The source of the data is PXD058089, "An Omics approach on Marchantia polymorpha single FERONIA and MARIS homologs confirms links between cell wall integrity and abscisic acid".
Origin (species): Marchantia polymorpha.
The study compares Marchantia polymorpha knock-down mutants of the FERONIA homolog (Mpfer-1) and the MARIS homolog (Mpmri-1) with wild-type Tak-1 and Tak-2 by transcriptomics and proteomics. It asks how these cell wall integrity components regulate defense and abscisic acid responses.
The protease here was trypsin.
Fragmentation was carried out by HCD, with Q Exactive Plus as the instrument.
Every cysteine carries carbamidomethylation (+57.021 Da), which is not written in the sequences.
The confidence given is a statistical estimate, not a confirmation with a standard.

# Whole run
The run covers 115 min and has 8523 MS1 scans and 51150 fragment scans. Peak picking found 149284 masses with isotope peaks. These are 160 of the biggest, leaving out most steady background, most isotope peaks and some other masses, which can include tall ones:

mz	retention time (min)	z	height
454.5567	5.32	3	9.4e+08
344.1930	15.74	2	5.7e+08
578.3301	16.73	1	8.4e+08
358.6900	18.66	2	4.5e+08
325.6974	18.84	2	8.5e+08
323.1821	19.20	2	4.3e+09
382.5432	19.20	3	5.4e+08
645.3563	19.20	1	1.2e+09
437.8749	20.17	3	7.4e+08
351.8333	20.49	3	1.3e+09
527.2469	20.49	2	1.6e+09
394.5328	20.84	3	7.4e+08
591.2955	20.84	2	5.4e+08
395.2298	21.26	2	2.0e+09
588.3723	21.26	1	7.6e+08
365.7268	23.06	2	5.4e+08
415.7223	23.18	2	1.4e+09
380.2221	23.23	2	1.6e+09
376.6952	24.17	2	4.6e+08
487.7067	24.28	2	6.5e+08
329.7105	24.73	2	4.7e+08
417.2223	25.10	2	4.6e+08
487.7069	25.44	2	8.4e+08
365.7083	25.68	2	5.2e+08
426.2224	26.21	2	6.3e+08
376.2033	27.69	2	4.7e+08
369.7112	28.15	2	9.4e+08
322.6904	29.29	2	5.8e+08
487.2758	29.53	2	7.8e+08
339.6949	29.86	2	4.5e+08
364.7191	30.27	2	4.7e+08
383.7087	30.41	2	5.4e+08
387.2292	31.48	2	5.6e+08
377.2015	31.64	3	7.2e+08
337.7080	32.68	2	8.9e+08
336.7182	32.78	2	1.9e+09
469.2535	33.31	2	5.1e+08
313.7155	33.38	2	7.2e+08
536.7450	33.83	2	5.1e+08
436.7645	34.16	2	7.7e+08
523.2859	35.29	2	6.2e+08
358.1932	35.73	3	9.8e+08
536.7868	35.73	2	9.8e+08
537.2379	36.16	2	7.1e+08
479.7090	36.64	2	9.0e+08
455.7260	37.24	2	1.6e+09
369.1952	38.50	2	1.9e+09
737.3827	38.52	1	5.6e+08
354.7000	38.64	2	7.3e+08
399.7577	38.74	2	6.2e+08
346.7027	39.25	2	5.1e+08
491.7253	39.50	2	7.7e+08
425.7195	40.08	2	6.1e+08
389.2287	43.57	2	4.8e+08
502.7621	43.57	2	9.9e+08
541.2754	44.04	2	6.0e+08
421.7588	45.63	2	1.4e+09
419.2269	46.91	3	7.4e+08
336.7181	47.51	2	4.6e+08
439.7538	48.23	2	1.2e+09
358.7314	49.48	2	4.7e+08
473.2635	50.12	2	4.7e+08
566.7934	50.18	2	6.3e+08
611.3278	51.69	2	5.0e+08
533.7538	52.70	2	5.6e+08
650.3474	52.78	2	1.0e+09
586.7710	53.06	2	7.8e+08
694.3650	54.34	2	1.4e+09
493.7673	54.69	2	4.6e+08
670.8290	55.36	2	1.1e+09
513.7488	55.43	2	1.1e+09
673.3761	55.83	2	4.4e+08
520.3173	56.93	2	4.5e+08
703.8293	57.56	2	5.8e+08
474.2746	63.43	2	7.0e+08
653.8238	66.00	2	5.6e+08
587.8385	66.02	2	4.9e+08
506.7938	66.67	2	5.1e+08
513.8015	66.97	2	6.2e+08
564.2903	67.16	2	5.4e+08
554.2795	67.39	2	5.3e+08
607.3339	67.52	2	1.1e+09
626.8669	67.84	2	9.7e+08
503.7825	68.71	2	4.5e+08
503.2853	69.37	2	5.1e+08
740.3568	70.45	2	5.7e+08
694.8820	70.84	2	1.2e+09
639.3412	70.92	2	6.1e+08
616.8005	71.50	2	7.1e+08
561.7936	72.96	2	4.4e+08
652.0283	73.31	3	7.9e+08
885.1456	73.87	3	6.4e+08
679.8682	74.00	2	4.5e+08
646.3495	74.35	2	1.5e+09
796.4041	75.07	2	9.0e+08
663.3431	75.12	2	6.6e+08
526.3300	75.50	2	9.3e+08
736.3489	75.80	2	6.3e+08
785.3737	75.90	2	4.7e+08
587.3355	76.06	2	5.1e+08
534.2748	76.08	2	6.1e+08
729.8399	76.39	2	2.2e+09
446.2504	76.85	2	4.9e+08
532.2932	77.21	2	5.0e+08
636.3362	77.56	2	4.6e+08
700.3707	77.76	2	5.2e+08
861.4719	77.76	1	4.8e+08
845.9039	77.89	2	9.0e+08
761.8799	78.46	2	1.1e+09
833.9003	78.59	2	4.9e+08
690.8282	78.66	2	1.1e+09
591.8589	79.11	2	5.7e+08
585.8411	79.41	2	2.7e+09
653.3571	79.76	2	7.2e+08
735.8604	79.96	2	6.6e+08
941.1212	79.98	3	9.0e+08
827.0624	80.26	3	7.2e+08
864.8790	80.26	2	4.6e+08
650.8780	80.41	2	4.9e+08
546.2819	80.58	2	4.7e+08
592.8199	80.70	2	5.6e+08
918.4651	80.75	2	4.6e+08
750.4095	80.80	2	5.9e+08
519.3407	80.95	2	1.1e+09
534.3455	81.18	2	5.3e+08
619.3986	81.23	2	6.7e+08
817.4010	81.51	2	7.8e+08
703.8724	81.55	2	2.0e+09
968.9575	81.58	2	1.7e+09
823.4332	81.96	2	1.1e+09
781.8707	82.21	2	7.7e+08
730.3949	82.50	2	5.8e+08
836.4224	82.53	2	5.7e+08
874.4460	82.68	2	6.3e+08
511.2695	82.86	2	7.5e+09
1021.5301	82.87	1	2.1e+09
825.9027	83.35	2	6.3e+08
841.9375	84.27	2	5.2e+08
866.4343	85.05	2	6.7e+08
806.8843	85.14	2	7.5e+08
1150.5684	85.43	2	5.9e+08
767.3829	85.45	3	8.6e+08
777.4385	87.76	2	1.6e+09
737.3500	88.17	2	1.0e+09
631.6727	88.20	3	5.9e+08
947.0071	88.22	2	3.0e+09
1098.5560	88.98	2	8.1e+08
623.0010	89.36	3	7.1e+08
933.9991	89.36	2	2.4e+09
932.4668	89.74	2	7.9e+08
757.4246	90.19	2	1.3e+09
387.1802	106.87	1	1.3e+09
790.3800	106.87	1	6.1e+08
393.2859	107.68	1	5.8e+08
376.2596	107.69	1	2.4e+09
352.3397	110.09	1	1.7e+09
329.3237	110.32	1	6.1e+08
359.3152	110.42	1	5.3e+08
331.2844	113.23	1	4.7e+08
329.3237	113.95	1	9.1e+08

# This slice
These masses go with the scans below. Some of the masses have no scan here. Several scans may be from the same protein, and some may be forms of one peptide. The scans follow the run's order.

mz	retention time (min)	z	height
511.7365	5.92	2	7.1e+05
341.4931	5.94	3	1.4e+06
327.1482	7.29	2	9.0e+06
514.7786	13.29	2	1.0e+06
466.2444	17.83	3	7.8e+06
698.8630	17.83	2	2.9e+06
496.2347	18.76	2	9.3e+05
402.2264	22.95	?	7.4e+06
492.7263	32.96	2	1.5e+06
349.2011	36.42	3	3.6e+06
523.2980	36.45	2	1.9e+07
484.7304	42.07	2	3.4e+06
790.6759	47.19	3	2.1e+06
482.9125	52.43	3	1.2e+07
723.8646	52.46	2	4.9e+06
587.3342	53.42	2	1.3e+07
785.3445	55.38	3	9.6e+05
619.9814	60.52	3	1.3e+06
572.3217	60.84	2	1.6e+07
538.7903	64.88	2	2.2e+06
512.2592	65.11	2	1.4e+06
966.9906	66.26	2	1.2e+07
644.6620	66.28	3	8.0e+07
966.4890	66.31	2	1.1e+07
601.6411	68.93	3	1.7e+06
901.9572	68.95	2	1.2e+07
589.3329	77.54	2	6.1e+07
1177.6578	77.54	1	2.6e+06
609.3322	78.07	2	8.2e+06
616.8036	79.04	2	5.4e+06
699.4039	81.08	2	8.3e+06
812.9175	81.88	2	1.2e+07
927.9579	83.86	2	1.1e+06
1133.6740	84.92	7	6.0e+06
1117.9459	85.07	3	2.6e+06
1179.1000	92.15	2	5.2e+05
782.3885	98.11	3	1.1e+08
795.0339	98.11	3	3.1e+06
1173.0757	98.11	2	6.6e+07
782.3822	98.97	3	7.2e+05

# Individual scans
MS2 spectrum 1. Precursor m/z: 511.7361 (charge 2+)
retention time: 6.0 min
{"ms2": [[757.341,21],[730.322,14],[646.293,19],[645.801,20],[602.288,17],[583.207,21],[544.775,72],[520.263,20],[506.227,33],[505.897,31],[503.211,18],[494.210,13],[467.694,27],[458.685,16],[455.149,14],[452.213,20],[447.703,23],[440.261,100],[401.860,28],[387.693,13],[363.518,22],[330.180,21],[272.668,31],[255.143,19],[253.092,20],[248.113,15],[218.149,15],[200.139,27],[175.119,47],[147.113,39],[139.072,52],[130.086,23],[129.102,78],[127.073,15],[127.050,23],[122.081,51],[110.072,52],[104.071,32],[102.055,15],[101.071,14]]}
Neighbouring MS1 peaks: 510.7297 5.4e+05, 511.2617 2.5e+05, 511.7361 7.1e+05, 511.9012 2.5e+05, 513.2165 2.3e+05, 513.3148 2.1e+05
Shortlist:
#1 GAHDSDPAPR, 90%
Interpreted peaks: 440.261 -> y4 | 110.072 -> imm(H) | 175.119 -> y1 | 447.703 -> y8²⁺ | 583.207 -> b6 | 757.341 -> y7 | 255.143 -> y2-NH3 | 503.211 -> prec-NH3²⁺ | 248.113 -> b3-H2O | 101.071 -> a2 | 455.149 -> internal HDSD

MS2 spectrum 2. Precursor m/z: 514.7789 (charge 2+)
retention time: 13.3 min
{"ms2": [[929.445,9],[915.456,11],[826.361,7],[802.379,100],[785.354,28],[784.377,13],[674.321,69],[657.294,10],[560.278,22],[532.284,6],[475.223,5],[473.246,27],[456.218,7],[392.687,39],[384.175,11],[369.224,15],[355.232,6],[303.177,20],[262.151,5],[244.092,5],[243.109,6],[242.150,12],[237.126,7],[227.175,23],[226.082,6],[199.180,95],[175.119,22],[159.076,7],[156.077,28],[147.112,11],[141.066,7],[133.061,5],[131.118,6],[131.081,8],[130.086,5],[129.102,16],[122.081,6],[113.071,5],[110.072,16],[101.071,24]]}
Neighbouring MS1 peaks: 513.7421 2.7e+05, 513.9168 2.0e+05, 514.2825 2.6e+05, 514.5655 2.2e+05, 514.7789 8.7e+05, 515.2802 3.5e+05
Shortlist:
#1 IIQNSPNSR, 99%
Interpreted peaks: 802.379 -> y7 | 199.180 -> a2 | 674.321 -> y6 | 392.687 -> y7-H2O²⁺ | 785.354 -> y7-NH3 | 473.246 -> y4 | 101.071 -> imm(Q) | 227.175 -> b2 | 560.278 -> y5 | 175.119 -> y1 | 242.150 -> internal IQ | 915.456 -> y8 | 657.294 -> y6-NH3 | 456.218 -> y4-NH3 | 237.126 -> y4²⁺ | 243.109 -> internal QN | 355.232 -> b3 | 262.151 -> y2

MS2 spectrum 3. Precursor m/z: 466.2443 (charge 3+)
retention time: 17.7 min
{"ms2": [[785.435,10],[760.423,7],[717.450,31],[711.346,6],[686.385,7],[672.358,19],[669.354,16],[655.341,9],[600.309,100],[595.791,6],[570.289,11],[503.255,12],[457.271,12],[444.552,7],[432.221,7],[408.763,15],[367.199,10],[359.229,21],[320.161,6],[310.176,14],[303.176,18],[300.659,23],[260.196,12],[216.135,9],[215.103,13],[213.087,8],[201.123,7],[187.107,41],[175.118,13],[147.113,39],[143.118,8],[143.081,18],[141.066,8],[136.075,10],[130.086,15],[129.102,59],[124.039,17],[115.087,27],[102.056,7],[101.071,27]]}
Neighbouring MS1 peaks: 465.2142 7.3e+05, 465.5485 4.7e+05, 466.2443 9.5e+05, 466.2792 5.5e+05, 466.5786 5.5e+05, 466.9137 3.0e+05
Shortlist:
#1 AASKPDVQPAEQR, 99%
Interpreted peaks: 600.309 -> y5 | 115.087 -> a2 | 101.071 -> imm(Q) | 300.659 -> y5²⁺ | 143.081 -> b2 | 303.176 -> y2 | 669.354 -> b7 | 175.118 -> y1 | 503.255 -> y4 | 570.289 -> b6 | 102.056 -> imm(E) | 432.221 -> y3 | 711.346 -> y6-NH3

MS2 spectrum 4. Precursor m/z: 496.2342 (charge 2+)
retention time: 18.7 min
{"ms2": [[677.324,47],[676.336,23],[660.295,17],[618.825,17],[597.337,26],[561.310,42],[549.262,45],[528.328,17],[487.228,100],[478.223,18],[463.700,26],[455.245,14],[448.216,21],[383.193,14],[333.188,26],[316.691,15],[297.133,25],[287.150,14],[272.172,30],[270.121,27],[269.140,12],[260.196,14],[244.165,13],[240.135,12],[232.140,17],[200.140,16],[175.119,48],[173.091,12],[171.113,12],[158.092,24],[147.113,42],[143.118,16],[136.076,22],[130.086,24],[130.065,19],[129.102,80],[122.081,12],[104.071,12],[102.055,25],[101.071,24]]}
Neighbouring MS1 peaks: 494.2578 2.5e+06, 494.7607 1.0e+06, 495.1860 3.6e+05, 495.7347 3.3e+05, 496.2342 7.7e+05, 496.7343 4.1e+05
Shortlist:
#1 QWQTDSAR, 99%
Interpreted peaks: 487.228 -> prec-H2O²⁺ | 175.119 -> y1 | 677.324 -> y6 | 549.262 -> y5 | 333.188 -> y3 | 297.133 -> b2-H2O | 158.092 -> y1-NH3 | 101.071 -> a1 | 448.216 -> y4 | 660.295 -> y6-NH3 | 287.150 -> a2

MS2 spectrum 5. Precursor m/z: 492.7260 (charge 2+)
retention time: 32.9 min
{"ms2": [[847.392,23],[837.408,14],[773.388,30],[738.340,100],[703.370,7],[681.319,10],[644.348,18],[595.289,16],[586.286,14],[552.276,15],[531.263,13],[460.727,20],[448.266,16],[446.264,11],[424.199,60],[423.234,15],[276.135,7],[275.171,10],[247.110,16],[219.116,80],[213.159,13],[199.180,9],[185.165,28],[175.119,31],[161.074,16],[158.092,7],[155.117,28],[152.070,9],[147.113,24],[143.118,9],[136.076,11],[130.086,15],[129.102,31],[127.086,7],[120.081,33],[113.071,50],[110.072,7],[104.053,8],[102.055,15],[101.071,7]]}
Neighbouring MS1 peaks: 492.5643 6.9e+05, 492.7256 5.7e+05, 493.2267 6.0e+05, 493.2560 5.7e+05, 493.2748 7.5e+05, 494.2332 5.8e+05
Shortlist:
#1 M[Oxidation]VGEETFR, 99%
Interpreted peaks: 738.340 -> y6 | 219.116 -> a2 | 120.081 -> imm(F) | 175.119 -> y1 | 460.727 -> prec-CH4SO²⁺ | 247.110 -> b2 | 552.276 -> y4 | 423.234 -> y3 | 102.055 -> imm(E) | 837.408 -> y7 | 681.319 -> y5 | 104.053 -> imm(M) | 158.092 -> y1-NH3 | 276.135 -> a3

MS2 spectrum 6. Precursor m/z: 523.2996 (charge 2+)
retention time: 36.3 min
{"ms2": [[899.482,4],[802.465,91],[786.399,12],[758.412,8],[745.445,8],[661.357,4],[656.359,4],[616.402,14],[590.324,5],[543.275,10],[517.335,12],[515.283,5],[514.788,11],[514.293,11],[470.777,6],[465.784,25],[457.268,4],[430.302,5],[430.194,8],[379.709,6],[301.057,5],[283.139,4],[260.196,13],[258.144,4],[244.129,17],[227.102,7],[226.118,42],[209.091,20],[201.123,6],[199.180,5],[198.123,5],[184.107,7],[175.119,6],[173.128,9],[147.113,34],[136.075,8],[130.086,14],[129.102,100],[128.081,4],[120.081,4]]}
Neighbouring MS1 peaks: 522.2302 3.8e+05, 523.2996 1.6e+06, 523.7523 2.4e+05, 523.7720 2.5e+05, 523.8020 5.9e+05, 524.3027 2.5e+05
Shortlist:
#1 DKGEVSGLIK, 99%
Interpreted peaks: 129.102 -> y1-H2O | 802.465 -> y8 | 226.118 -> b2-H2O | 147.113 -> y1 | 465.784 -> y9²⁺ | 244.129 -> b2 | 130.086 -> y1-NH3 | 616.402 -> y6 | 260.196 -> y2 | 786.399 -> b8 | 517.335 -> y5 | 514.293 -> prec-H2O²⁺ | 514.788 -> prec-NH3²⁺ | 430.194 -> b4 | 745.445 -> y7 | 227.102 -> b2-NH3 | 430.302 -> y4 | 258.144 -> internal SGL | 899.482 -> b9 | 283.139 -> b3-H2O | 457.268 -> y9-NH3²⁺

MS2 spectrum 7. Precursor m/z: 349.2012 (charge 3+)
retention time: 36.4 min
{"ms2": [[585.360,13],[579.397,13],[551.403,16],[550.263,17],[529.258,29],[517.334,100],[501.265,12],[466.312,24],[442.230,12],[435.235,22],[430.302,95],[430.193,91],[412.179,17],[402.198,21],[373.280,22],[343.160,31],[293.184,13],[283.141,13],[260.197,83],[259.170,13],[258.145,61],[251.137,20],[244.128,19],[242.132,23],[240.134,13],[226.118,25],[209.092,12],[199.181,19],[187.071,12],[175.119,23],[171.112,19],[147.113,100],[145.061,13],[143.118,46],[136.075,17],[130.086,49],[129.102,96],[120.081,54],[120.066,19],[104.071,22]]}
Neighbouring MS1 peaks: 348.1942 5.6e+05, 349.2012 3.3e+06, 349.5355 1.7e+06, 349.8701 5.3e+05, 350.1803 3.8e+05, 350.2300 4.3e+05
Same neutral mass as scan 6, at another charge and at about the same time. Shared peaks include that scan's b2, b4, y1, y2, y4 and y5.
Shortlist:
#1 DKGEVSGLIK, 99%
Interpreted peaks: 147.113 -> y1 | 517.334 -> y5 | 129.102 -> y1-H2O | 430.302 -> y4 | 430.193 -> b4 | 260.197 -> y2 | 258.145 -> internal SGL | 130.086 -> y1-NH3 | 143.118 -> internal GL-CO | 529.258 -> b5 | 226.118 -> b2-H2O | 373.280 -> y3 | 402.198 -> a4 | 171.112 -> internal GL | 244.128 -> b2 | 412.179 -> b4-H2O | 283.141 -> b3-H2O | 259.170 -> y5²⁺ | 240.134 -> internal SGL-H2O | 145.061 -> internal SG | 501.265 -> a5 | 187.071 -> internal GE

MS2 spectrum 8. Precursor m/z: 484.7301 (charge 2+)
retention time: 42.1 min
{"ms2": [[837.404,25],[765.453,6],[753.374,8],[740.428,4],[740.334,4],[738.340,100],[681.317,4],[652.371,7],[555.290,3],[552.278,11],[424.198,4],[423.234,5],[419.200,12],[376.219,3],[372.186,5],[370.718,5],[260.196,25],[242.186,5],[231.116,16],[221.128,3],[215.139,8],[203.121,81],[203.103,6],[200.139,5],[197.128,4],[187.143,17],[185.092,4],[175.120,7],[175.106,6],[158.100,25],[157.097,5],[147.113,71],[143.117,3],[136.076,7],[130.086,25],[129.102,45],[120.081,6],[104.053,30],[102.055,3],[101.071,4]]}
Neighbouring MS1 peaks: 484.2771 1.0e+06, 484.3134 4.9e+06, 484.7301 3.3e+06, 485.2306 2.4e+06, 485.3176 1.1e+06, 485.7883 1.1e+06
Relative to scan 5, the neutral mass is about 15.99 Da lighter. Recurring here: scan 5's y1, y3, y4, y5, y6 and y7. Shifted by that mass: scan 5's b2 to 231.116.
Shortlist:
#1 MVGEETFR, 99%
Interpreted peaks: 738.340 -> y6 | 203.121 -> a2 | 129.102 -> internal VG-CO | 104.053 -> imm(M) | 837.404 -> y7 | 231.116 -> b2 | 552.278 -> y4 | 175.120 -> y1 | 120.081 -> imm(F) | 157.097 -> internal VG | 423.234 -> y3 | 681.317 -> y5 | 102.055 -> imm(E)

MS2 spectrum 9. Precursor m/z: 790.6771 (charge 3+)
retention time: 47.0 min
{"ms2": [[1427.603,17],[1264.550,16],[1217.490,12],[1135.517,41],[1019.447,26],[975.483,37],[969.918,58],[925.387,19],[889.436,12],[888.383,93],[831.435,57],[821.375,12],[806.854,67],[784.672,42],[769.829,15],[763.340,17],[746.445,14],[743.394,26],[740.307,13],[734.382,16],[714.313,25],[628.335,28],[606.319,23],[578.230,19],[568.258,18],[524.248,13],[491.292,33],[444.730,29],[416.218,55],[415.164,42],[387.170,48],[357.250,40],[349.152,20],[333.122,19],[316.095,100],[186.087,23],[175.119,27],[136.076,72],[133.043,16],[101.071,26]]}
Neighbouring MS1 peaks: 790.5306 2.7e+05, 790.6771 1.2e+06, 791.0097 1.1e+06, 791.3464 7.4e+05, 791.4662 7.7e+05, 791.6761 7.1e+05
Shortlist:
#1 QGM[Oxidation]VYYGQYECSGPGADTSKR, 99%
Interpreted peaks: 316.095 -> b3-NH3 | 888.383 -> y16²⁺ | 136.076 -> imm(Y) | 806.854 -> y15²⁺ | 969.918 -> y17²⁺ | 831.435 -> y8 | 416.218 -> y8²⁺ | 415.164 -> b4-NH3 | 784.672 -> prec-H2O³⁺ | 1135.517 -> y11 | 975.483 -> y10 | 491.292 -> y4 | 444.730 -> y9²⁺ | 175.119 -> y1 | 101.071 -> a1 | 1019.447 -> y18²⁺ | 714.313 -> y13²⁺ | 606.319 -> y5 | 186.087 -> b2 | 349.152 -> internal YGQ | 578.230 -> b5-NH3 | 333.122 -> b3 | 925.387 -> b8-H2O | 568.258 -> y11²⁺ | 1427.603 -> y13 | 133.043 -> imm(C(cam)) | 1264.550 -> y12 | 734.382 -> y7 | 769.829 -> y14-NH3²⁺ | 740.307 -> b6-H2O | 1217.490 -> b10-H2O

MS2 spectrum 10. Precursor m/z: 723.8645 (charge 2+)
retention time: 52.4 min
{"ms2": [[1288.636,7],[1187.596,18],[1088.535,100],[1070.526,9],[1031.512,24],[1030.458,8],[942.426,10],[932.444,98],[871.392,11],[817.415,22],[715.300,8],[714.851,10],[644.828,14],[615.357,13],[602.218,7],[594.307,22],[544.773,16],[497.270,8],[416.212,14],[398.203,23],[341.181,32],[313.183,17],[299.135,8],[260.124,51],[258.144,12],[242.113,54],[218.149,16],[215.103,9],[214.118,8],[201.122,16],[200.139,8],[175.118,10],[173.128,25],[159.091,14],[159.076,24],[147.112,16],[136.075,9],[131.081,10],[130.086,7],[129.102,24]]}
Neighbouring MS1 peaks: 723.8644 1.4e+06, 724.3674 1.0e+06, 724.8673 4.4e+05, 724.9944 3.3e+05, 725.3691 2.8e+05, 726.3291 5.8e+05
Shortlist:
#1 SATVGVN[Deamidated]SDHFIAK, 99%
Interpreted peaks: 1088.535 -> y10 | 932.444 -> y8 | 242.113 -> b3-H2O | 260.124 -> b3 | 341.181 -> b4-H2O | 129.102 -> y1-H2O | 159.076 -> b2 | 1031.512 -> y9 | 398.203 -> b5-H2O | 817.415 -> y7 | 594.307 -> y11²⁺ | 1187.596 -> y11 | 201.122 -> y2-NH3 | 544.773 -> y10²⁺ | 218.149 -> y2 | 147.112 -> y1 | 644.828 -> y12²⁺ | 416.212 -> b5 | 615.357 -> y5 | 258.144 -> internal TVG | 714.851 -> prec-H2O²⁺ | 131.081 -> a2 | 215.103 -> internal VN[Deamidated] | 1070.526 -> y10-H2O | 497.270 -> b6-H2O | 200.139 -> y2-H2O | 130.086 -> y1-NH3

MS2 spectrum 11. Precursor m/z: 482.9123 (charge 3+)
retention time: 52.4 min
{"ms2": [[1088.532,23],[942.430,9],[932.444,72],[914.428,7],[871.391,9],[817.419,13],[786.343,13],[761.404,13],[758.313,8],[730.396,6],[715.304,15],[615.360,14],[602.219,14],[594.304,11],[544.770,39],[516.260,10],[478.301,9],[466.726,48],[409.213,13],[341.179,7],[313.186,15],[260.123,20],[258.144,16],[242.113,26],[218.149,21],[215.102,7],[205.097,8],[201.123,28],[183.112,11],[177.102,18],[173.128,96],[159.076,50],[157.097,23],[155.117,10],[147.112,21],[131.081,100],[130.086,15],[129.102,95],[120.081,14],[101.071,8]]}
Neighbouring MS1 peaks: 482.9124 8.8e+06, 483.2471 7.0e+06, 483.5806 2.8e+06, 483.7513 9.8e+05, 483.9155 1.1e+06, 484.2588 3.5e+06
Same neutral mass as scan 10, in a different charge state and at about the same time. Recurring here: that scan's y1, y2, y5, y7, y8, y10, y10²⁺ and y11²⁺.
Shortlist:
#1 SATVGVN[Deamidated]SDHFIAK, 99%
Interpreted peaks: 131.081 -> a2 | 129.102 -> y1-H2O | 932.444 -> y8 | 159.076 -> b2 | 466.726 -> y8²⁺ | 544.770 -> y10²⁺ | 201.123 -> y2-NH3 | 242.113 -> b3-H2O | 1088.532 -> y10 | 157.097 -> internal VG | 147.112 -> y1 | 218.149 -> y2 | 260.123 -> b3 | 258.144 -> internal TVG | 130.086 -> y1-NH3 | 615.360 -> y5 | 120.081 -> imm(F) | 409.213 -> y7²⁺ | 817.419 -> y7 | 594.304 -> y11²⁺ | 516.260 -> y9²⁺ | 478.301 -> y4 | 341.179 -> b4-H2O | 215.102 -> internal VN[Deamidated] | 914.428 -> y8-H2O

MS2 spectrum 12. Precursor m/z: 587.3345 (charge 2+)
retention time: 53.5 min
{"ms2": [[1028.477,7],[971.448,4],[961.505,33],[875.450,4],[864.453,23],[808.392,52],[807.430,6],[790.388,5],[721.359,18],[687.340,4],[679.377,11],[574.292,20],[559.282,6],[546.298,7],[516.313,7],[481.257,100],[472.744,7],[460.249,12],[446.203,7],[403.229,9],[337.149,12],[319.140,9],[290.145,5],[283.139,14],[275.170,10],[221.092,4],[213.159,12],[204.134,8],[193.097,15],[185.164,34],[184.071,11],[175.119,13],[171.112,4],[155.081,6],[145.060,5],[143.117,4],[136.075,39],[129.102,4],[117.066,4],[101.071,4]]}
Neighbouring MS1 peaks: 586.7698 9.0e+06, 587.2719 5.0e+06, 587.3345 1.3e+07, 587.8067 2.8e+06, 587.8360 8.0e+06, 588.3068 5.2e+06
Shortlist:
#1 VLPGQYIQAGK, 99%
Interpreted peaks: 481.257 -> y9²⁺ | 136.075 -> imm(Y) | 185.164 -> a2 | 961.505 -> y9 | 864.453 -> y8 | 283.139 -> internal PGQ | 213.159 -> b2 | 679.377 -> y6 | 275.170 -> y3 | 403.229 -> y4 | 204.134 -> y2 | 516.313 -> y5 | 446.203 -> internal PGQY | 472.744 -> y9-NH3²⁺ | 155.081 -> internal PG | 807.430 -> y7 | 559.282 -> internal PGQYI | 129.102 -> y1-H2O | 101.071 -> imm(Q) | 687.340 -> internal PGQYIQ

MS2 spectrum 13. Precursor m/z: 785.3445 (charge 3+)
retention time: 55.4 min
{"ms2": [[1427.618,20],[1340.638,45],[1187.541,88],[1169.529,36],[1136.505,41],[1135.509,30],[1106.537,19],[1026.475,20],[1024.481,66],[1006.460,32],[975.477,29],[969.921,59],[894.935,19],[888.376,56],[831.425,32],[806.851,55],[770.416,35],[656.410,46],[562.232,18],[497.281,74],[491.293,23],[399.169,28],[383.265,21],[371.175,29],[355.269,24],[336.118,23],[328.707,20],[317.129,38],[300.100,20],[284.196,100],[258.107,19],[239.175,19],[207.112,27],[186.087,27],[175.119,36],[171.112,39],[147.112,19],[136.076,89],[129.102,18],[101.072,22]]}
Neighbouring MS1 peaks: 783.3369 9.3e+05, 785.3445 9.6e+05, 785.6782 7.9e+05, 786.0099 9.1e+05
Against scan 9, the neutral mass is about 16.00 Da lighter. Recurring here: scan 9's y4, y8, y10, y11, y13, y15²⁺, y16²⁺ and y17²⁺. Moved by the same mass: that scan's b3 to 317.129.
Shortlist:
#1 QGMVYYGQYECSGPGADTSKR, 99%
Interpreted peaks: 136.076 -> imm(Y) | 969.921 -> y17²⁺ | 888.376 -> y16²⁺ | 806.851 -> y15²⁺ | 1136.505 -> y11 isotope | 317.129 -> b3 | 175.119 -> y1 | 831.425 -> y8 | 1135.509 -> y11 | 975.477 -> y10 | 399.169 -> b4-NH3 | 186.087 -> b2 | 491.293 -> y4 | 101.072 -> a1 | 1427.618 -> y13 | 300.100 -> b3-NH3 | 562.232 -> b5-NH3

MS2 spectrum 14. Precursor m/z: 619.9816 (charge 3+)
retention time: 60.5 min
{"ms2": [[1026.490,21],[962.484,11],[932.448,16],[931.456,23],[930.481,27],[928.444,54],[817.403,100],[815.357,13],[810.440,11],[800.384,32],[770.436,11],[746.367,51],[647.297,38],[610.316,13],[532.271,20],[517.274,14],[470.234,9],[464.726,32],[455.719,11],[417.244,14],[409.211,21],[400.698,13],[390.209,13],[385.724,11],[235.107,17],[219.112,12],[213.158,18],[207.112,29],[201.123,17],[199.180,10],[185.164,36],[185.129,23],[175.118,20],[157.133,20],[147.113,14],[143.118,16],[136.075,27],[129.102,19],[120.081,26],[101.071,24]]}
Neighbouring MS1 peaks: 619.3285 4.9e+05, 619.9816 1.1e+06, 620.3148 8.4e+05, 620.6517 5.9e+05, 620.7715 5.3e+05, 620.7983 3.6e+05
Shortlist:
#1 LADRDTQQIAVDDLER, 99%
Interpreted peaks: 817.403 -> y7 | 928.444 -> b8 | 746.367 -> y6 | 647.297 -> y5 | 800.384 -> b7 | 464.726 -> b8²⁺ | 930.481 -> y8 | 101.071 -> imm(Q) | 185.129 -> b2 | 409.211 -> y7²⁺ | 532.271 -> y4 | 175.118 -> y1 | 157.133 -> a2 | 417.244 -> y3 | 400.698 -> b7²⁺ | 455.719 -> b8-H2O²⁺

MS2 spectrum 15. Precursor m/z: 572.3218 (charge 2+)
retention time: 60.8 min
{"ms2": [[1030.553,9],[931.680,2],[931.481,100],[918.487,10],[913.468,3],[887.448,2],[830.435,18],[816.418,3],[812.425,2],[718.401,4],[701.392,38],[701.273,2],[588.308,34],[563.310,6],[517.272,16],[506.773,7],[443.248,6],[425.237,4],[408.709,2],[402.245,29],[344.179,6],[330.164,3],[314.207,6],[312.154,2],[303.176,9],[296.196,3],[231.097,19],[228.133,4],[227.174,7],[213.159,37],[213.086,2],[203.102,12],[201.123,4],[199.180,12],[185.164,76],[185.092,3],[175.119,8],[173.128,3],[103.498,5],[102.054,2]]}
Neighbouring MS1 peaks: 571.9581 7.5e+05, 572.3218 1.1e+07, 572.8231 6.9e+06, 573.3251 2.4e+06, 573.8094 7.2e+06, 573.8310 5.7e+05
Shortlist:
#1 IVTELADVGAR, 99%
Interpreted peaks: 931.481 -> y9 | 185.164 -> a2 | 701.392 -> y7 | 213.159 -> b2 | 588.308 -> y6 | 402.245 -> y4 | 231.097 -> internal TE | 830.435 -> y8 | 517.272 -> y5 | 203.102 -> internal TE-CO | 1030.553 -> y10 | 303.176 -> y3 | 175.119 -> y1 | 506.773 -> y10-H2O²⁺ | 443.248 -> b4 | 314.207 -> b3 | 344.179 -> internal TEL | 563.310 -> prec-H2O²⁺ | 201.123 -> internal VT | 425.237 -> b4-H2O | 228.133 -> internal VGA | 296.196 -> b3-H2O | 173.128 -> internal VT-CO | 913.468 -> y9-H2O | 330.164 -> internal VTE | 213.086 -> internal TE-H2O | 812.425 -> y8-H2O | 102.054 -> imm(E) | 312.154 -> internal VTE-H2O

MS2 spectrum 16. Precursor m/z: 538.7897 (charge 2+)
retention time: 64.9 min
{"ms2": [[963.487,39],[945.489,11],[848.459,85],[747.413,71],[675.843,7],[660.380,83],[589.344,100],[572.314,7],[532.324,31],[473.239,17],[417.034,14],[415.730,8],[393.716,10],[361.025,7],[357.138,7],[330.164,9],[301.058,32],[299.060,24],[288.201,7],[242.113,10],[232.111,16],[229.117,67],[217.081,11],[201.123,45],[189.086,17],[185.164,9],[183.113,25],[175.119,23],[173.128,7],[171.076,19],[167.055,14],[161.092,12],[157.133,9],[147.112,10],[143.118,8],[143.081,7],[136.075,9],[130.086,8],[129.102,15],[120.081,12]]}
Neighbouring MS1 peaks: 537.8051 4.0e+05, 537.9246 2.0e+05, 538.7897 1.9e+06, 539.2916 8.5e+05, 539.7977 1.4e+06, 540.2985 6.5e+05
Shortlist:
#1 LDTSAGPFLR, 99%
Interpreted peaks: 589.344 -> y5 | 848.459 -> y8 | 660.380 -> y6 | 747.413 -> y7 | 229.117 -> b2 | 201.123 -> a2 | 963.487 -> y9 | 532.324 -> y4 | 175.119 -> y1 | 171.076 -> internal TS-H2O | 473.239 -> y9-H2O²⁺ | 189.086 -> internal TS | 161.092 -> internal TS-CO | 120.081 -> imm(F) | 217.081 -> internal DT | 330.164 -> b3 | 415.730 -> y8-H2O²⁺ | 288.201 -> y2 | 572.314 -> y5-NH3

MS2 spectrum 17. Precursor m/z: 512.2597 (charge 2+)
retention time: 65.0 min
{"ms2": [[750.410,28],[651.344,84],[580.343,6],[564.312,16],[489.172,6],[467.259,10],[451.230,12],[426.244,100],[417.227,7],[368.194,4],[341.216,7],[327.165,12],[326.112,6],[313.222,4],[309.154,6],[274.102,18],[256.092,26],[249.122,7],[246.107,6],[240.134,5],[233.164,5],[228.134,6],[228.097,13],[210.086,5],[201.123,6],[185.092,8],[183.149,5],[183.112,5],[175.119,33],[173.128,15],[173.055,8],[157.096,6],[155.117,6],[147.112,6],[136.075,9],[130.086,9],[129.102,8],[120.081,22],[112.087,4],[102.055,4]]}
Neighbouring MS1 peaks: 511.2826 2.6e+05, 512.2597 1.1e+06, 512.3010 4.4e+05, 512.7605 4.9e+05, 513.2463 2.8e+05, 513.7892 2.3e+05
Shortlist:
#1 DGTVSLFER, 99%
Interpreted peaks: 651.344 -> y5 | 175.119 -> y1 | 750.410 -> y6 | 256.092 -> b3-H2O | 120.081 -> imm(F) | 274.102 -> b3 | 564.312 -> y4 | 173.128 -> internal TV-CO | 451.230 -> y3 | 173.055 -> b2 | 417.227 -> y7-H2O²⁺ | 246.107 -> a3 | 201.123 -> internal TV | 183.112 -> internal TV-H2O | 112.087 -> imm(R-NH3) | 102.055 -> imm(E)

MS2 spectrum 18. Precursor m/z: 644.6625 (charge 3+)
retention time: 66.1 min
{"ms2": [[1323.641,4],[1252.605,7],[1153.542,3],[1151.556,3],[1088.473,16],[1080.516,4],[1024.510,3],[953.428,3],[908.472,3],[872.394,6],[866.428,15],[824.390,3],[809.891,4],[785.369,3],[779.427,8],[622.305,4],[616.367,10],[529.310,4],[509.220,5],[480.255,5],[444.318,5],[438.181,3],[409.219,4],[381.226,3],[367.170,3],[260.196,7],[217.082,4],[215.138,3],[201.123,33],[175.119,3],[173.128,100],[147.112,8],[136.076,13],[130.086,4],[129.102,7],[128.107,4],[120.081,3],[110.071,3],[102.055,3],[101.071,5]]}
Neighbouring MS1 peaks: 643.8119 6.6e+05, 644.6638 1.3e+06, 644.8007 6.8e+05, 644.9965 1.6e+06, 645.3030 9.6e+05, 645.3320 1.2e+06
Shortlist:
#1 TVITGHATAGDEYGDALLK, 99%
Interpreted peaks: 173.128 -> a2 | 201.123 -> b2 | 866.428 -> y17²⁺ | 136.076 -> imm(Y) | 616.367 -> y6 | 779.427 -> y7 | 147.112 -> y1 | 129.102 -> y1-H2O | 260.196 -> y2 | 1252.605 -> y12 | 444.318 -> y4 | 409.219 -> internal ITGH | 1080.516 -> y10 | 1323.641 -> y13 | 130.086 -> y1-NH3 | 809.891 -> y16²⁺ | 110.071 -> imm(H) | 1153.542 -> b12 | 367.170 -> internal TGHA | 1024.510 -> b11 | 1151.556 -> y11 | 102.055 -> imm(E) | 908.472 -> y8 | 215.138 -> internal IT
Probable co-eluting peptide: SISESYLACMK/2 at m/z 644.80, with 438.181 -> y3 | 509.220 -> y4 | 622.305 -> y5 | 785.369 -> y6 | 872.394 -> y7 | 1088.473 -> y9

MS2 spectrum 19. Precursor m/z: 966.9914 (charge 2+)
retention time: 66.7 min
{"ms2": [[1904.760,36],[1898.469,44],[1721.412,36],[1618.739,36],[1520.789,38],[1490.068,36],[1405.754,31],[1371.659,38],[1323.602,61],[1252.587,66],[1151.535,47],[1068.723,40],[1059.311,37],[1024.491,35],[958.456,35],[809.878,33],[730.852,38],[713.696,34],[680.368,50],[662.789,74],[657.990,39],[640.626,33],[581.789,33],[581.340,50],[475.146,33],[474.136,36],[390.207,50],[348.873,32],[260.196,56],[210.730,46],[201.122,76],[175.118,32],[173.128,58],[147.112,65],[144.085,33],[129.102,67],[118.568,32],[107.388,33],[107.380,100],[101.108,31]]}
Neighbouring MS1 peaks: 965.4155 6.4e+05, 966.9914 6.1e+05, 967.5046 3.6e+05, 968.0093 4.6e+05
Shortlist:
#1 TVITGHATAGDEYGDALLK isolated at M+1, 90%
Interpreted peaks: 201.122 -> b2 | 129.102 -> y1-H2O | 1252.587 -> y12 | 147.112 -> y1 | 173.128 -> a2 | 260.196 -> y2 | 680.368 -> b7 | 1151.535 -> y11 | 730.852 -> y14²⁺ | 1618.739 -> y16 | 1024.491 -> b11 | 809.878 -> y16²⁺

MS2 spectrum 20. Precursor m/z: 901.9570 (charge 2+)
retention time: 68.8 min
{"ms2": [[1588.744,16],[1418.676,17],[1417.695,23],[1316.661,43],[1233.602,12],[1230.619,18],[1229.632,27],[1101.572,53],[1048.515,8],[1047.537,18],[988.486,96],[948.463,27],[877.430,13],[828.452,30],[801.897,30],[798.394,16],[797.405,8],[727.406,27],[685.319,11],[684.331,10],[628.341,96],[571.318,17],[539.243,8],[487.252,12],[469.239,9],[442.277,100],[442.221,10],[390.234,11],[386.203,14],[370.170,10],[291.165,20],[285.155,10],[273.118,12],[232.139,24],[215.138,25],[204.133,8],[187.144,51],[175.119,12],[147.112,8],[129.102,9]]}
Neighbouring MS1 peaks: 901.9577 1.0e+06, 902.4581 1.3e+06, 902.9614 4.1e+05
Shortlist:
#1 TLGNTSQICTVGEPLGR, 99%
Interpreted peaks: 442.277 -> y4 | 988.486 -> y9 | 628.341 -> y6 | 1101.572 -> y10 | 187.144 -> a2 | 1316.661 -> y12 | 828.452 -> y8 | 727.406 -> y7 | 1229.632 -> y11 | 215.138 -> b2 | 232.139 -> y2 | 1417.695 -> y13 | 571.318 -> y5 | 798.394 -> b8-NH3 | 386.203 -> b4 | 487.252 -> b5 | 175.119 -> y1 | 273.118 -> internal GNT | 685.319 -> b7-NH3 | 285.155 -> internal LGN | 684.331 -> b7-H2O | 469.239 -> b5-H2O | 797.405 -> b8-H2O

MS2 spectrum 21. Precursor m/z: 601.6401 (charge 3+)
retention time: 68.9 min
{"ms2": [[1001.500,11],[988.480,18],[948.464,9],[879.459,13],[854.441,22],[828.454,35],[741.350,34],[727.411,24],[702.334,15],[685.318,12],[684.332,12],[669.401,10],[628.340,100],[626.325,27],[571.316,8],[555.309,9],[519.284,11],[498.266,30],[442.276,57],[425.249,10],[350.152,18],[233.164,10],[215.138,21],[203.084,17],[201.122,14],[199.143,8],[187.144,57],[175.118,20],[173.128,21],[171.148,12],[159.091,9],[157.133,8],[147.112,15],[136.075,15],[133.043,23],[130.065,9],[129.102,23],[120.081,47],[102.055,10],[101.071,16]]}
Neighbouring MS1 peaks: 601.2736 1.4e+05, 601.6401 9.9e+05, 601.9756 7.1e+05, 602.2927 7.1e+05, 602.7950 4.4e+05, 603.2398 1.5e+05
The same neutral mass as scan 20, in a different charge state and at about the same time. Recurring here: that scan's b2, y1, y4, y5, y6, y7, y8 and y9.
Shortlist:
#1 TLGNTSQICTVGEPLGR, 99%
Interpreted peaks: 628.340 -> y6 | 187.144 -> a2 | 442.276 -> y4 | 828.454 -> y8 | 727.411 -> y7 | 133.043 -> imm(C(cam)) | 215.138 -> b2 | 173.128 -> internal TV-CO | 175.118 -> y1 | 988.480 -> y9 | 101.071 -> imm(Q) | 702.334 -> b7 | 201.122 -> internal TV | 685.318 -> b7-NH3 | 684.332 -> b7-H2O | 425.249 -> y4-NH3 | 102.055 -> imm(E) | 571.316 -> y5
Probable co-eluting peptide: MAFLDGAPPER/2 at m/z 602.30, with 203.084 -> b2 | 350.152 -> b3 | 498.266 -> y4 | 626.325 -> y6 | 741.350 -> y7 | 1001.500 -> y9

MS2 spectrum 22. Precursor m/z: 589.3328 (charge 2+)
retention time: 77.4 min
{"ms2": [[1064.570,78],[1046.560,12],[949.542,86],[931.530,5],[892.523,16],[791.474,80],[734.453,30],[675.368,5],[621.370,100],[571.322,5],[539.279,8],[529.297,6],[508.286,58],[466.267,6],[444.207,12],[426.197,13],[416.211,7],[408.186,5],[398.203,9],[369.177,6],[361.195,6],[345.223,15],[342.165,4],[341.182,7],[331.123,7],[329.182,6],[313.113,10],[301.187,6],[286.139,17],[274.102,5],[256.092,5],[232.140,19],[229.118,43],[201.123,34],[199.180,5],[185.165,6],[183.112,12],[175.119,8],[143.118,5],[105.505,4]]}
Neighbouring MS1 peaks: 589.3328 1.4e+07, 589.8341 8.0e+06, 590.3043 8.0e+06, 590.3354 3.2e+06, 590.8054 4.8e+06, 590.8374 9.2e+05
Shortlist:
#1 IDGTGIIYLGR, 99%
Interpreted peaks: 621.370 -> y5 | 949.542 -> y9 | 791.474 -> y7 | 1064.570 -> y10 | 508.286 -> y4 | 229.118 -> b2 | 201.123 -> a2 | 734.453 -> y6 | 232.140 -> y2 | 286.139 -> b3 | 892.523 -> y8 | 345.223 -> y3 | 426.197 -> b5-H2O | 444.207 -> b5 | 1046.560 -> y10-H2O | 175.119 -> y1 | 539.279 -> b6-H2O | 331.123 -> internal DGTG | 416.211 -> a5 | 466.267 -> y9-H2O²⁺ | 329.182 -> internal GTGI | 369.177 -> b4-H2O | 931.530 -> y9-H2O | 256.092 -> internal DGT-H2O | 274.102 -> internal DGT

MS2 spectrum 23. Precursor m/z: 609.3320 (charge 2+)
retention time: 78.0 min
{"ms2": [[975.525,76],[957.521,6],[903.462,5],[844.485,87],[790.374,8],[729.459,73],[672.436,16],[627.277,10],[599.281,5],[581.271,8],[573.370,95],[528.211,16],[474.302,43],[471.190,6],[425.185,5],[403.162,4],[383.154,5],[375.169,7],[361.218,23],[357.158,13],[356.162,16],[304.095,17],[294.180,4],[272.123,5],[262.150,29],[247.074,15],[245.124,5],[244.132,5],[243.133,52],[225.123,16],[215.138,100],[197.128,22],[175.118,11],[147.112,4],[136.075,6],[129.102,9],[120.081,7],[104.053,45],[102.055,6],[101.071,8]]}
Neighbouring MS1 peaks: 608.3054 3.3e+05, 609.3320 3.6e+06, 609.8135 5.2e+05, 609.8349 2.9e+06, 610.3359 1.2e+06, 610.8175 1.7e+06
Shortlist:
#1 ELMDGVVLVSR, 99%
Interpreted peaks: 215.138 -> a2 | 573.370 -> y5 | 844.485 -> y8 | 975.525 -> y9 | 729.459 -> y7 | 243.133 -> b2 | 104.053 -> imm(M) | 474.302 -> y4 | 262.150 -> y2 | 361.218 -> y3 | 304.095 -> internal MDG | 225.123 -> b2-H2O | 528.211 -> b5-H2O | 356.162 -> b3-H2O | 672.436 -> y6 | 247.074 -> internal MD | 175.118 -> y1 | 627.277 -> b6-H2O | 102.055 -> a1 | 471.190 -> b4-H2O | 957.521 -> y9-H2O | 272.123 -> internal DGV | 245.124 -> y2-NH3 | 403.162 -> internal MDGV

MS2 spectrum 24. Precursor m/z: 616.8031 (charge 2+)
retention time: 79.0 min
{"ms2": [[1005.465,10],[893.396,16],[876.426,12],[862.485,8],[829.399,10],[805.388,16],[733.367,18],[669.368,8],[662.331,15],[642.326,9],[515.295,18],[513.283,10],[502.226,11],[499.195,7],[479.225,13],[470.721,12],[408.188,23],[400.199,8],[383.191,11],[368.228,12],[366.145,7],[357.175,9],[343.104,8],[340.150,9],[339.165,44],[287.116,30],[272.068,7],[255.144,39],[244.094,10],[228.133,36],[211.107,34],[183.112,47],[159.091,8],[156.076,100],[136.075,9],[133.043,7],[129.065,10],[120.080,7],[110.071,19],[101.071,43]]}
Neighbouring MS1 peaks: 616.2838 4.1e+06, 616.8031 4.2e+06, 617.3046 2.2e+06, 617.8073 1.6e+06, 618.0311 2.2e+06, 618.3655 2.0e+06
Shortlist:
#1 LNEAYELIMH, 99%
Interpreted peaks: 156.076 -> y1 | 339.165 -> b3-H2O | 228.133 -> b2 | 211.107 -> b2-NH3 | 287.116 -> y2 | 110.071 -> imm(H) | 805.388 -> y6 | 876.426 -> y7 | 513.283 -> y4 | 1005.465 -> y8 | 244.094 -> internal NE | 136.075 -> imm(Y) | 642.326 -> y5 | 357.175 -> b3 | 340.150 -> b3-NH3 | 400.199 -> y3

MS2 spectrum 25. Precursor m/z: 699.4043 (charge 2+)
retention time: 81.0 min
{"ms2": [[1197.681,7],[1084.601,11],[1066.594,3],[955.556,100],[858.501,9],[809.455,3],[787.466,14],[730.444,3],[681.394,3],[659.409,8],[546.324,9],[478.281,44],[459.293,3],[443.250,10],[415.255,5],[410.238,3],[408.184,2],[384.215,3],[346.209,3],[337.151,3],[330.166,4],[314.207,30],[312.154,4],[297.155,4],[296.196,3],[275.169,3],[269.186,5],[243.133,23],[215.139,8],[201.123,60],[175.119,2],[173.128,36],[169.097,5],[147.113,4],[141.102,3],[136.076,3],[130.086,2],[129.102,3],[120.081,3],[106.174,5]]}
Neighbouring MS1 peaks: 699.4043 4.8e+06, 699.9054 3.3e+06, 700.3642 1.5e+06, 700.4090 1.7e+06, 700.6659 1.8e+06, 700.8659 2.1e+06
Shortlist:
#1 SILEPAGALSLAGAK, 99%
Interpreted peaks: 955.556 -> y11 | 201.123 -> b2 | 478.281 -> y11²⁺ | 173.128 -> a2 | 314.207 -> b3 | 243.133 -> internal LE | 787.466 -> y9 | 1084.601 -> y12 | 443.250 -> b4 | 546.324 -> y6 | 858.501 -> y10 | 659.409 -> y7 | 215.139 -> internal LE-CO | 1197.681 -> y13 | 169.097 -> internal PA | 415.255 -> a4 | 297.155 -> internal PAGA | 147.113 -> y1 | 346.209 -> y4 | 1066.594 -> y12-H2O | 730.444 -> y8 | 410.238 -> internal PAGAL | 141.102 -> internal PA-CO | 459.293 -> y5 | 296.196 -> b3-H2O | 129.102 -> y1-H2O | 275.169 -> y3 | 130.086 -> y1-NH3

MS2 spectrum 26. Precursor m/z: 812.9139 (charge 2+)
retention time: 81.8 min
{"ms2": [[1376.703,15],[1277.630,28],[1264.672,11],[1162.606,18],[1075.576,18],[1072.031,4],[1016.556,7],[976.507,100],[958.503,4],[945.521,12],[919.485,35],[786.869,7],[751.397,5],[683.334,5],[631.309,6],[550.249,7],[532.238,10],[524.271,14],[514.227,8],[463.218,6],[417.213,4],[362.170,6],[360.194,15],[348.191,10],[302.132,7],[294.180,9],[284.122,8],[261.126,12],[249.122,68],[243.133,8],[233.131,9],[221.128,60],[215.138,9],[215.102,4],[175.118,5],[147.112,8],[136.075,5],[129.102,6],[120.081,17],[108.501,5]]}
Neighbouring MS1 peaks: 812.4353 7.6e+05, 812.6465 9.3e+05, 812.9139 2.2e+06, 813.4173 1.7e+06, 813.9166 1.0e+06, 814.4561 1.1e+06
Shortlist:
#1 TFVDSVGPANITEFK, 99%
Interpreted peaks: 976.507 -> y9 | 249.122 -> b2 | 221.128 -> a2 | 919.485 -> y8 | 1277.630 -> y12 | 1162.606 -> y11 | 1075.576 -> y10 | 120.081 -> imm(F) | 1376.703 -> y13 | 524.271 -> y4 | 348.191 -> b3 | 532.238 -> b5-H2O | 215.138 -> internal IT | 294.180 -> y2 | 147.112 -> y1 | 284.122 -> internal VDS-H2O | 302.132 -> internal VDS | 550.249 -> b5 | 362.170 -> internal FVD | 463.218 -> b4 | 631.309 -> b6-H2O | 129.102 -> y1-H2O | 751.397 -> y6 | 215.102 -> internal VD | 958.503 -> y9-H2O

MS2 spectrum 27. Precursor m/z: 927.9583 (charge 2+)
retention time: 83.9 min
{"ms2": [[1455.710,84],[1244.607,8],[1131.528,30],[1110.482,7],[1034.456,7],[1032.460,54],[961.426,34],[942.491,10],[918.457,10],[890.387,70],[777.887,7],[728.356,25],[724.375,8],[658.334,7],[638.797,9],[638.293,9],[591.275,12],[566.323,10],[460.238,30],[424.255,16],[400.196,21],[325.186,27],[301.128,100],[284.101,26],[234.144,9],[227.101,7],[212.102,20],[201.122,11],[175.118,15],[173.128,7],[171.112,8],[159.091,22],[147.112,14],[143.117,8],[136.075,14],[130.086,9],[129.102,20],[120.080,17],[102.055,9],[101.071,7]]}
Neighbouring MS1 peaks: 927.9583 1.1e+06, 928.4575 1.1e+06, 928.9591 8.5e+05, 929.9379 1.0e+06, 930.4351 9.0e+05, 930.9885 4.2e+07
Shortlist:
#1 WNVPNLVAAPSDMPESK, 99%
Interpreted peaks: 301.128 -> b2 | 1455.710 -> y14 | 890.387 -> y8 | 1032.460 -> y10 | 961.426 -> y9 | 460.238 -> y4 | 1131.528 -> y11 | 325.186 -> internal PNL | 284.101 -> b2-NH3 | 728.356 -> y14²⁺ | 159.091 -> imm(W) | 400.196 -> b3 | 129.102 -> y1-H2O | 212.102 -> internal PN | 424.255 -> internal VPNL | 147.112 -> y1 | 591.275 -> y5 | 566.323 -> internal PNLVAA | 130.086 -> y1-NH3 | 234.144 -> y2 | 102.055 -> imm(E) | 171.112 -> internal VA | 1244.607 -> y12 | 143.117 -> internal VA-CO | 724.375 -> b6 | 227.101 -> internal PE | 777.887 -> y15²⁺

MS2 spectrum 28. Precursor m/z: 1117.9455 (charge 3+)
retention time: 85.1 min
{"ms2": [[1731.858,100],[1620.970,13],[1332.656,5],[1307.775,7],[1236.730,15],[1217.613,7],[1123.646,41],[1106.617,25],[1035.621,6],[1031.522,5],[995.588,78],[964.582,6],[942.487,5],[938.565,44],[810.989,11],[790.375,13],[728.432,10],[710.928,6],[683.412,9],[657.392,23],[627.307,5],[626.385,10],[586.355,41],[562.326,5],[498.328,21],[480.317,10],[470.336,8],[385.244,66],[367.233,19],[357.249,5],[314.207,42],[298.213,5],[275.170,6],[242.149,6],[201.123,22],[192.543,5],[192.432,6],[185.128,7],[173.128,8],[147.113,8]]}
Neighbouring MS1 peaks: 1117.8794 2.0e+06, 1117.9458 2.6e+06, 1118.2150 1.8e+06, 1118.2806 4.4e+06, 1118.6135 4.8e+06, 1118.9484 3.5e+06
Shortlist: no reliable match

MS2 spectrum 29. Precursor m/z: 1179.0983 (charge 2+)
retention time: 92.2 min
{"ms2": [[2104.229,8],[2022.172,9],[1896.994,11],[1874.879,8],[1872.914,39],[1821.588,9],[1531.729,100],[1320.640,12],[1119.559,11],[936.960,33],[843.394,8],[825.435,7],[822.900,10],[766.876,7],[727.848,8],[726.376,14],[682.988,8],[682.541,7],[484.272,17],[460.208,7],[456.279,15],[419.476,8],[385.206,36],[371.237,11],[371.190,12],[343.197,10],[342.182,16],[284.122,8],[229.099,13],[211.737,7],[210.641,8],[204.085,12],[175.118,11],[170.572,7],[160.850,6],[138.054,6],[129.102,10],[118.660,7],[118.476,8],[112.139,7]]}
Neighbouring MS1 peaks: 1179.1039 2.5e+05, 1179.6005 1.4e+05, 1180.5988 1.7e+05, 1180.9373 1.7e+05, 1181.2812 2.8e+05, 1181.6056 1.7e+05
Shortlist:
#1 IGVDVPMLPDAEGFSSEQLPVR isolated at M+1, 90%
Interpreted peaks: 1531.729 -> y14 | 1872.914 -> y17 | 385.206 -> b4 | 936.960 -> y17²⁺ | 484.272 -> b5 | 342.182 -> internal PML | 456.279 -> a5 | 229.099 -> internal PM | 371.190 -> internal EQL | 1119.559 -> y10 | 371.237 -> y3 | 175.118 -> y1 | 822.900 -> y15²⁺ | 284.122 -> internal PDA

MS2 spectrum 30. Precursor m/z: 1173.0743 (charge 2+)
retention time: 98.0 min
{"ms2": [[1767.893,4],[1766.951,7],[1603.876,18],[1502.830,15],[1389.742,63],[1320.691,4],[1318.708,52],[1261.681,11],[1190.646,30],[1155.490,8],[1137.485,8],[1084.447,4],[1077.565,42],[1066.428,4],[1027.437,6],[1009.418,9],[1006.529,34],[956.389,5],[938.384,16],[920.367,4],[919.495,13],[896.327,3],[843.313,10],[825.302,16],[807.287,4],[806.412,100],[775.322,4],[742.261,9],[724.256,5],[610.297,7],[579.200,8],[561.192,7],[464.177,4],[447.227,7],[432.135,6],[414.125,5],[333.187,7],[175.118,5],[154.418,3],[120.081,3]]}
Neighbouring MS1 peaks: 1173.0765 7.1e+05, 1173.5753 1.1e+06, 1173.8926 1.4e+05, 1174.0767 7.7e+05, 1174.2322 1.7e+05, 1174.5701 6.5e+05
Shortlist:
#1 DGSGDFYTIAGALASIPVYNSAR, 99%
Interpreted peaks: 806.412 -> y7 | 1389.742 -> y14 | 1318.708 -> y13 | 1077.565 -> y10 | 1006.529 -> y9 | 1190.646 -> y11 | 1603.876 -> y16 | 938.384 -> b9-H2O | 825.302 -> b8-H2O | 1502.830 -> y15 | 919.495 -> y8 | 1261.681 -> y12 | 843.313 -> b8 | 742.261 -> b7 | 1009.418 -> b10-H2O | 1137.485 -> b12-H2O | 1155.490 -> b12 | 579.200 -> b6 | 610.297 -> y5 | 447.227 -> y4 | 561.192 -> b6-H2O | 1766.951 -> y17 | 333.187 -> y3 | 1027.437 -> b10 | 432.135 -> b5 | 724.256 -> b7-H2O | 175.118 -> y1 | 956.389 -> b9 | 414.125 -> b5-H2O | 1084.447 -> b11 | 120.081 -> imm(F)

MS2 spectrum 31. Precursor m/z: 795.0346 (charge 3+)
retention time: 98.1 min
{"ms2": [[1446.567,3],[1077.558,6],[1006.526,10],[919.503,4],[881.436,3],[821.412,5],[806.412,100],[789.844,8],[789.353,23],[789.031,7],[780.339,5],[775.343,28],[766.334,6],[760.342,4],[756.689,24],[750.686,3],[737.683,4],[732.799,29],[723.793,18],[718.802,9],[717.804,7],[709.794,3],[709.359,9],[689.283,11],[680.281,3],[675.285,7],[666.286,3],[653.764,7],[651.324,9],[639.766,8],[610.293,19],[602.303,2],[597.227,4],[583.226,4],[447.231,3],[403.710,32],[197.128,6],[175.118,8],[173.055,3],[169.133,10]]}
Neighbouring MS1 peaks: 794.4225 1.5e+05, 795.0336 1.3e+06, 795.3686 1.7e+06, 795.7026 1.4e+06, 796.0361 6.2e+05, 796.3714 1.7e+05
Shortlist:
#1 DGSGDFYTIAGALASIPVYNSAR + a calcium ion in place of two protons (+37.947 Da) (site open), 40%
Interpreted peaks: 806.412 -> y7 | 403.710 -> y7²⁺ | 756.689 -> y22³⁺ | 789.353 -> prec-NH3³⁺ | 610.293 -> y5 | 1006.526 -> y9 | 169.133 -> internal PV-CO | 709.359 -> y6 | 175.118 -> y1 | 789.031 -> prec-H2O³⁺ | 197.128 -> internal PV | 1077.558 -> y10 | 737.683 -> y21³⁺ | 919.503 -> y8 | 447.231 -> y4 | 1446.567 -> b15-H2O | 173.055 -> b2

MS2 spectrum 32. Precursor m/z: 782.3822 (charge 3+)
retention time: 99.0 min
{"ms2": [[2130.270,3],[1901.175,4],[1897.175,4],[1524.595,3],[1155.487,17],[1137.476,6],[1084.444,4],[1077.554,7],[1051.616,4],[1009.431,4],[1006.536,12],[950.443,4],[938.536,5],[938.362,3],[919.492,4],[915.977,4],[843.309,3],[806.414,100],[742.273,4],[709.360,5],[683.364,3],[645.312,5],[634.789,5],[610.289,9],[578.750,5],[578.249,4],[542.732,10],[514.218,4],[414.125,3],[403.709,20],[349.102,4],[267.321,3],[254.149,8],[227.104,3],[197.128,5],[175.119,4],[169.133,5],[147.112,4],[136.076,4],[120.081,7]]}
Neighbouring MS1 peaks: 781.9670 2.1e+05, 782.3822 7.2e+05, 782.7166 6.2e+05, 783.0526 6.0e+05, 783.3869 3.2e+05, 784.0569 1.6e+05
Same neutral mass as scan 30, at another charge. The peaks in common include that scan's b11, b12, y1, y5, y7, y8, y9 and y10.
Shortlist:
#1 DGSGDFYTIAGALASIPVYNSAR, 99%
Interpreted peaks: 806.414 -> y7 | 403.709 -> y7²⁺ | 1155.487 -> b12 | 1006.536 -> y9 | 610.289 -> y5 | 1077.554 -> y10 | 120.081 -> imm(F) | 1137.476 -> b12-H2O | 169.133 -> internal PV-CO | 197.128 -> internal PV | 709.360 -> y6 | 175.119 -> y1 | 742.273 -> b7 | 919.492 -> y8 | 1084.444 -> b11 | 1009.431 -> b10-H2O | 136.076 -> imm(Y) | 843.309 -> b8 | 414.125 -> b5-H2O

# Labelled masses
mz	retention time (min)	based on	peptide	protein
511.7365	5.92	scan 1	GAHDSDPAPR	TOG domain-containing protein (A0AAF6B465)
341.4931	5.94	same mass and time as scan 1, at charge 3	GAHDSDPAPR	TOG domain-containing protein (A0AAF6B465)
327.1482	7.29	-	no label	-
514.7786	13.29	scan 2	IIQNSPNSR	TOG domain-containing protein (A0AAF6B465)
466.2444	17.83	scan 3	AASKPDVQPAEQR	Pectinesterase (A0A176WRJ2)
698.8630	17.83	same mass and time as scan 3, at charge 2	AASKPDVQPAEQR	Pectinesterase (A0A176WRJ2)
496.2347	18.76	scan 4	QWQTDSAR	Nuclear pore complex protein Nup214 phenylalanine-glycine (FG) domain-containing protein (A0A176WH17)
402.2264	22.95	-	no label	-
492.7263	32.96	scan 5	M[Oxidation]VGEETFR	Threonine dehydratase (A0AAF6BAR2)
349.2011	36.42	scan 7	DKGEVSGLIK	PPIase cyclophilin-type domain-containing protein (A0AAF6BWD2)
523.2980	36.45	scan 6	DKGEVSGLIK	PPIase cyclophilin-type domain-containing protein (A0AAF6BWD2)
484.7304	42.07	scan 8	MVGEETFR	Threonine dehydratase (A0AAF6BAR2)
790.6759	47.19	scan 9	QGM[Oxidation]VYYGQYECSGPGADTSKR	Pectinesterase (A0A176WRJ2)
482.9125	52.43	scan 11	SATVGVN[Deamidated]SDHFIAK	Pectinesterase (A0A176WRJ2)
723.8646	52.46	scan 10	SATVGVN[Deamidated]SDHFIAK	Pectinesterase (A0A176WRJ2)
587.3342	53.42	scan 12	VLPGQYIQAGK	PPIase cyclophilin-type domain-containing protein (A0AAF6BWD2)
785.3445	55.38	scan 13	QGMVYYGQYECSGPGADTSKR	Pectinesterase (A0A176WRJ2)
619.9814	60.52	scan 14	LADRDTQQIAVDDLER	TOG domain-containing protein (A0AAF6B465)
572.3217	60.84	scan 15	IVTELADVGAR	Threonine dehydratase (A0AAF6BAR2)
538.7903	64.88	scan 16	LDTSAGPFLR	Threonine dehydratase (A0AAF6BAR2)
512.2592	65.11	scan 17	DGTVSLFER	Nuclear pore complex protein Nup214 phenylalanine-glycine (FG) domain-containing protein (A0A176WH17)
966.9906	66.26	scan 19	TVITGHATAGDEYGDALLK isolated at M+1	Pectinesterase (A0A176WRJ2)
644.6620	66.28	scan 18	TVITGHATAGDEYGDALLK	Pectinesterase (A0A176WRJ2)
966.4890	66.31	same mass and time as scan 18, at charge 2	TVITGHATAGDEYGDALLK	Pectinesterase (A0A176WRJ2)
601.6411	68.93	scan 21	TLGNTSQICTVGEPLGR	PPIase cyclophilin-type domain-containing protein (A0AAF6BWD2)
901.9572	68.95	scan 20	TLGNTSQICTVGEPLGR	PPIase cyclophilin-type domain-containing protein (A0AAF6BWD2)
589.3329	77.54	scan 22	IDGTGIIYLGR	Pectinesterase (A0A176WRJ2)
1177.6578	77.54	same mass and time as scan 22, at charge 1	IDGTGIIYLGR	Pectinesterase (A0A176WRJ2)
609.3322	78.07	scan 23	ELMDGVVLVSR	Threonine dehydratase (A0AAF6BAR2)
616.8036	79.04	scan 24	LNEAYELIMH	Threonine dehydratase (A0AAF6BAR2)
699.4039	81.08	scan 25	SILEPAGALSLAGAK	Threonine dehydratase (A0AAF6BAR2)
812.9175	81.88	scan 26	TFVDSVGPANITEFK	Threonine dehydratase (A0AAF6BAR2)
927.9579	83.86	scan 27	WNVPNLVAAPSDMPESK	Nuclear pore complex protein Nup214 phenylalanine-glycine (FG) domain-containing protein (A0A176WH17)
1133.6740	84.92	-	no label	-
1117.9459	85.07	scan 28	no label	-
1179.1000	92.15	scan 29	IGVDVPMLPDAEGFSSEQLPVR isolated at M+1	Nuclear pore complex protein Nup214 phenylalanine-glycine (FG) domain-containing protein (A0A176WH17)
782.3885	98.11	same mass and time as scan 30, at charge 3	DGSGDFYTIAGALASIPVYNSAR	Pectinesterase (A0A176WRJ2)
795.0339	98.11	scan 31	DGSGDFYTIAGALASIPVYNSAR and a calcium ion in place of two protons (+37.947 Da), position not fixed by the fragments (only a guess)	Pectinesterase (A0A176WRJ2), if the peptide is right
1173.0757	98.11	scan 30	DGSGDFYTIAGALASIPVYNSAR	Pectinesterase (A0A176WRJ2)
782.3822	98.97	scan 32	DGSGDFYTIAGALASIPVYNSAR	Pectinesterase (A0A176WRJ2)

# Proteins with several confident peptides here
- Scans 1, 2 and 14: 3 peptides of TOG domain-containing protein (Mp_3g24000, A0AAF6B465). These scans cover residues 34-49, 710-718 and 725-734 of its 942 residues.
- Scans 3, 9, 10, 11, 13, 18, 19, 22, 30 and 32: 6 peptides of Pectinesterase (AXG93_1154s1860, A0A176WRJ2). These scans cover residues 87-99, 116-138, 171-189, 193-206, 315-325 and 358-378 of its 413 residues. Scan 31 may belong here too.
- Scans 4, 17, 27 and 29: 4 peptides of Nuclear pore complex protein Nup214 phenylalanine-glycine (FG) domain-containing protein (AXG93_3242s1530, A0A176WH17). These scans cover residues 19-40, 423-439, 503-511 and 914-921 of its 2114 residues.
- Scans 5, 8, 15, 16, 23, 24, 25 and 26: 7 peptides of Threonine dehydratase (Mp_4g17110, A0AAF6BAR2). These scans cover residues 127-136, 401-408, 412-422, 438-452, 481-491, 509-523 and 658-667 of its 667 residues.
- Scans 6, 7, 12, 20 and 21: 3 peptides of PPIase cyclophilin-type domain-containing protein (Mp_7g05330, A0AAF6BWD2). These scans cover residues 141-157, 194-204 and 209-218 of its 358 residues.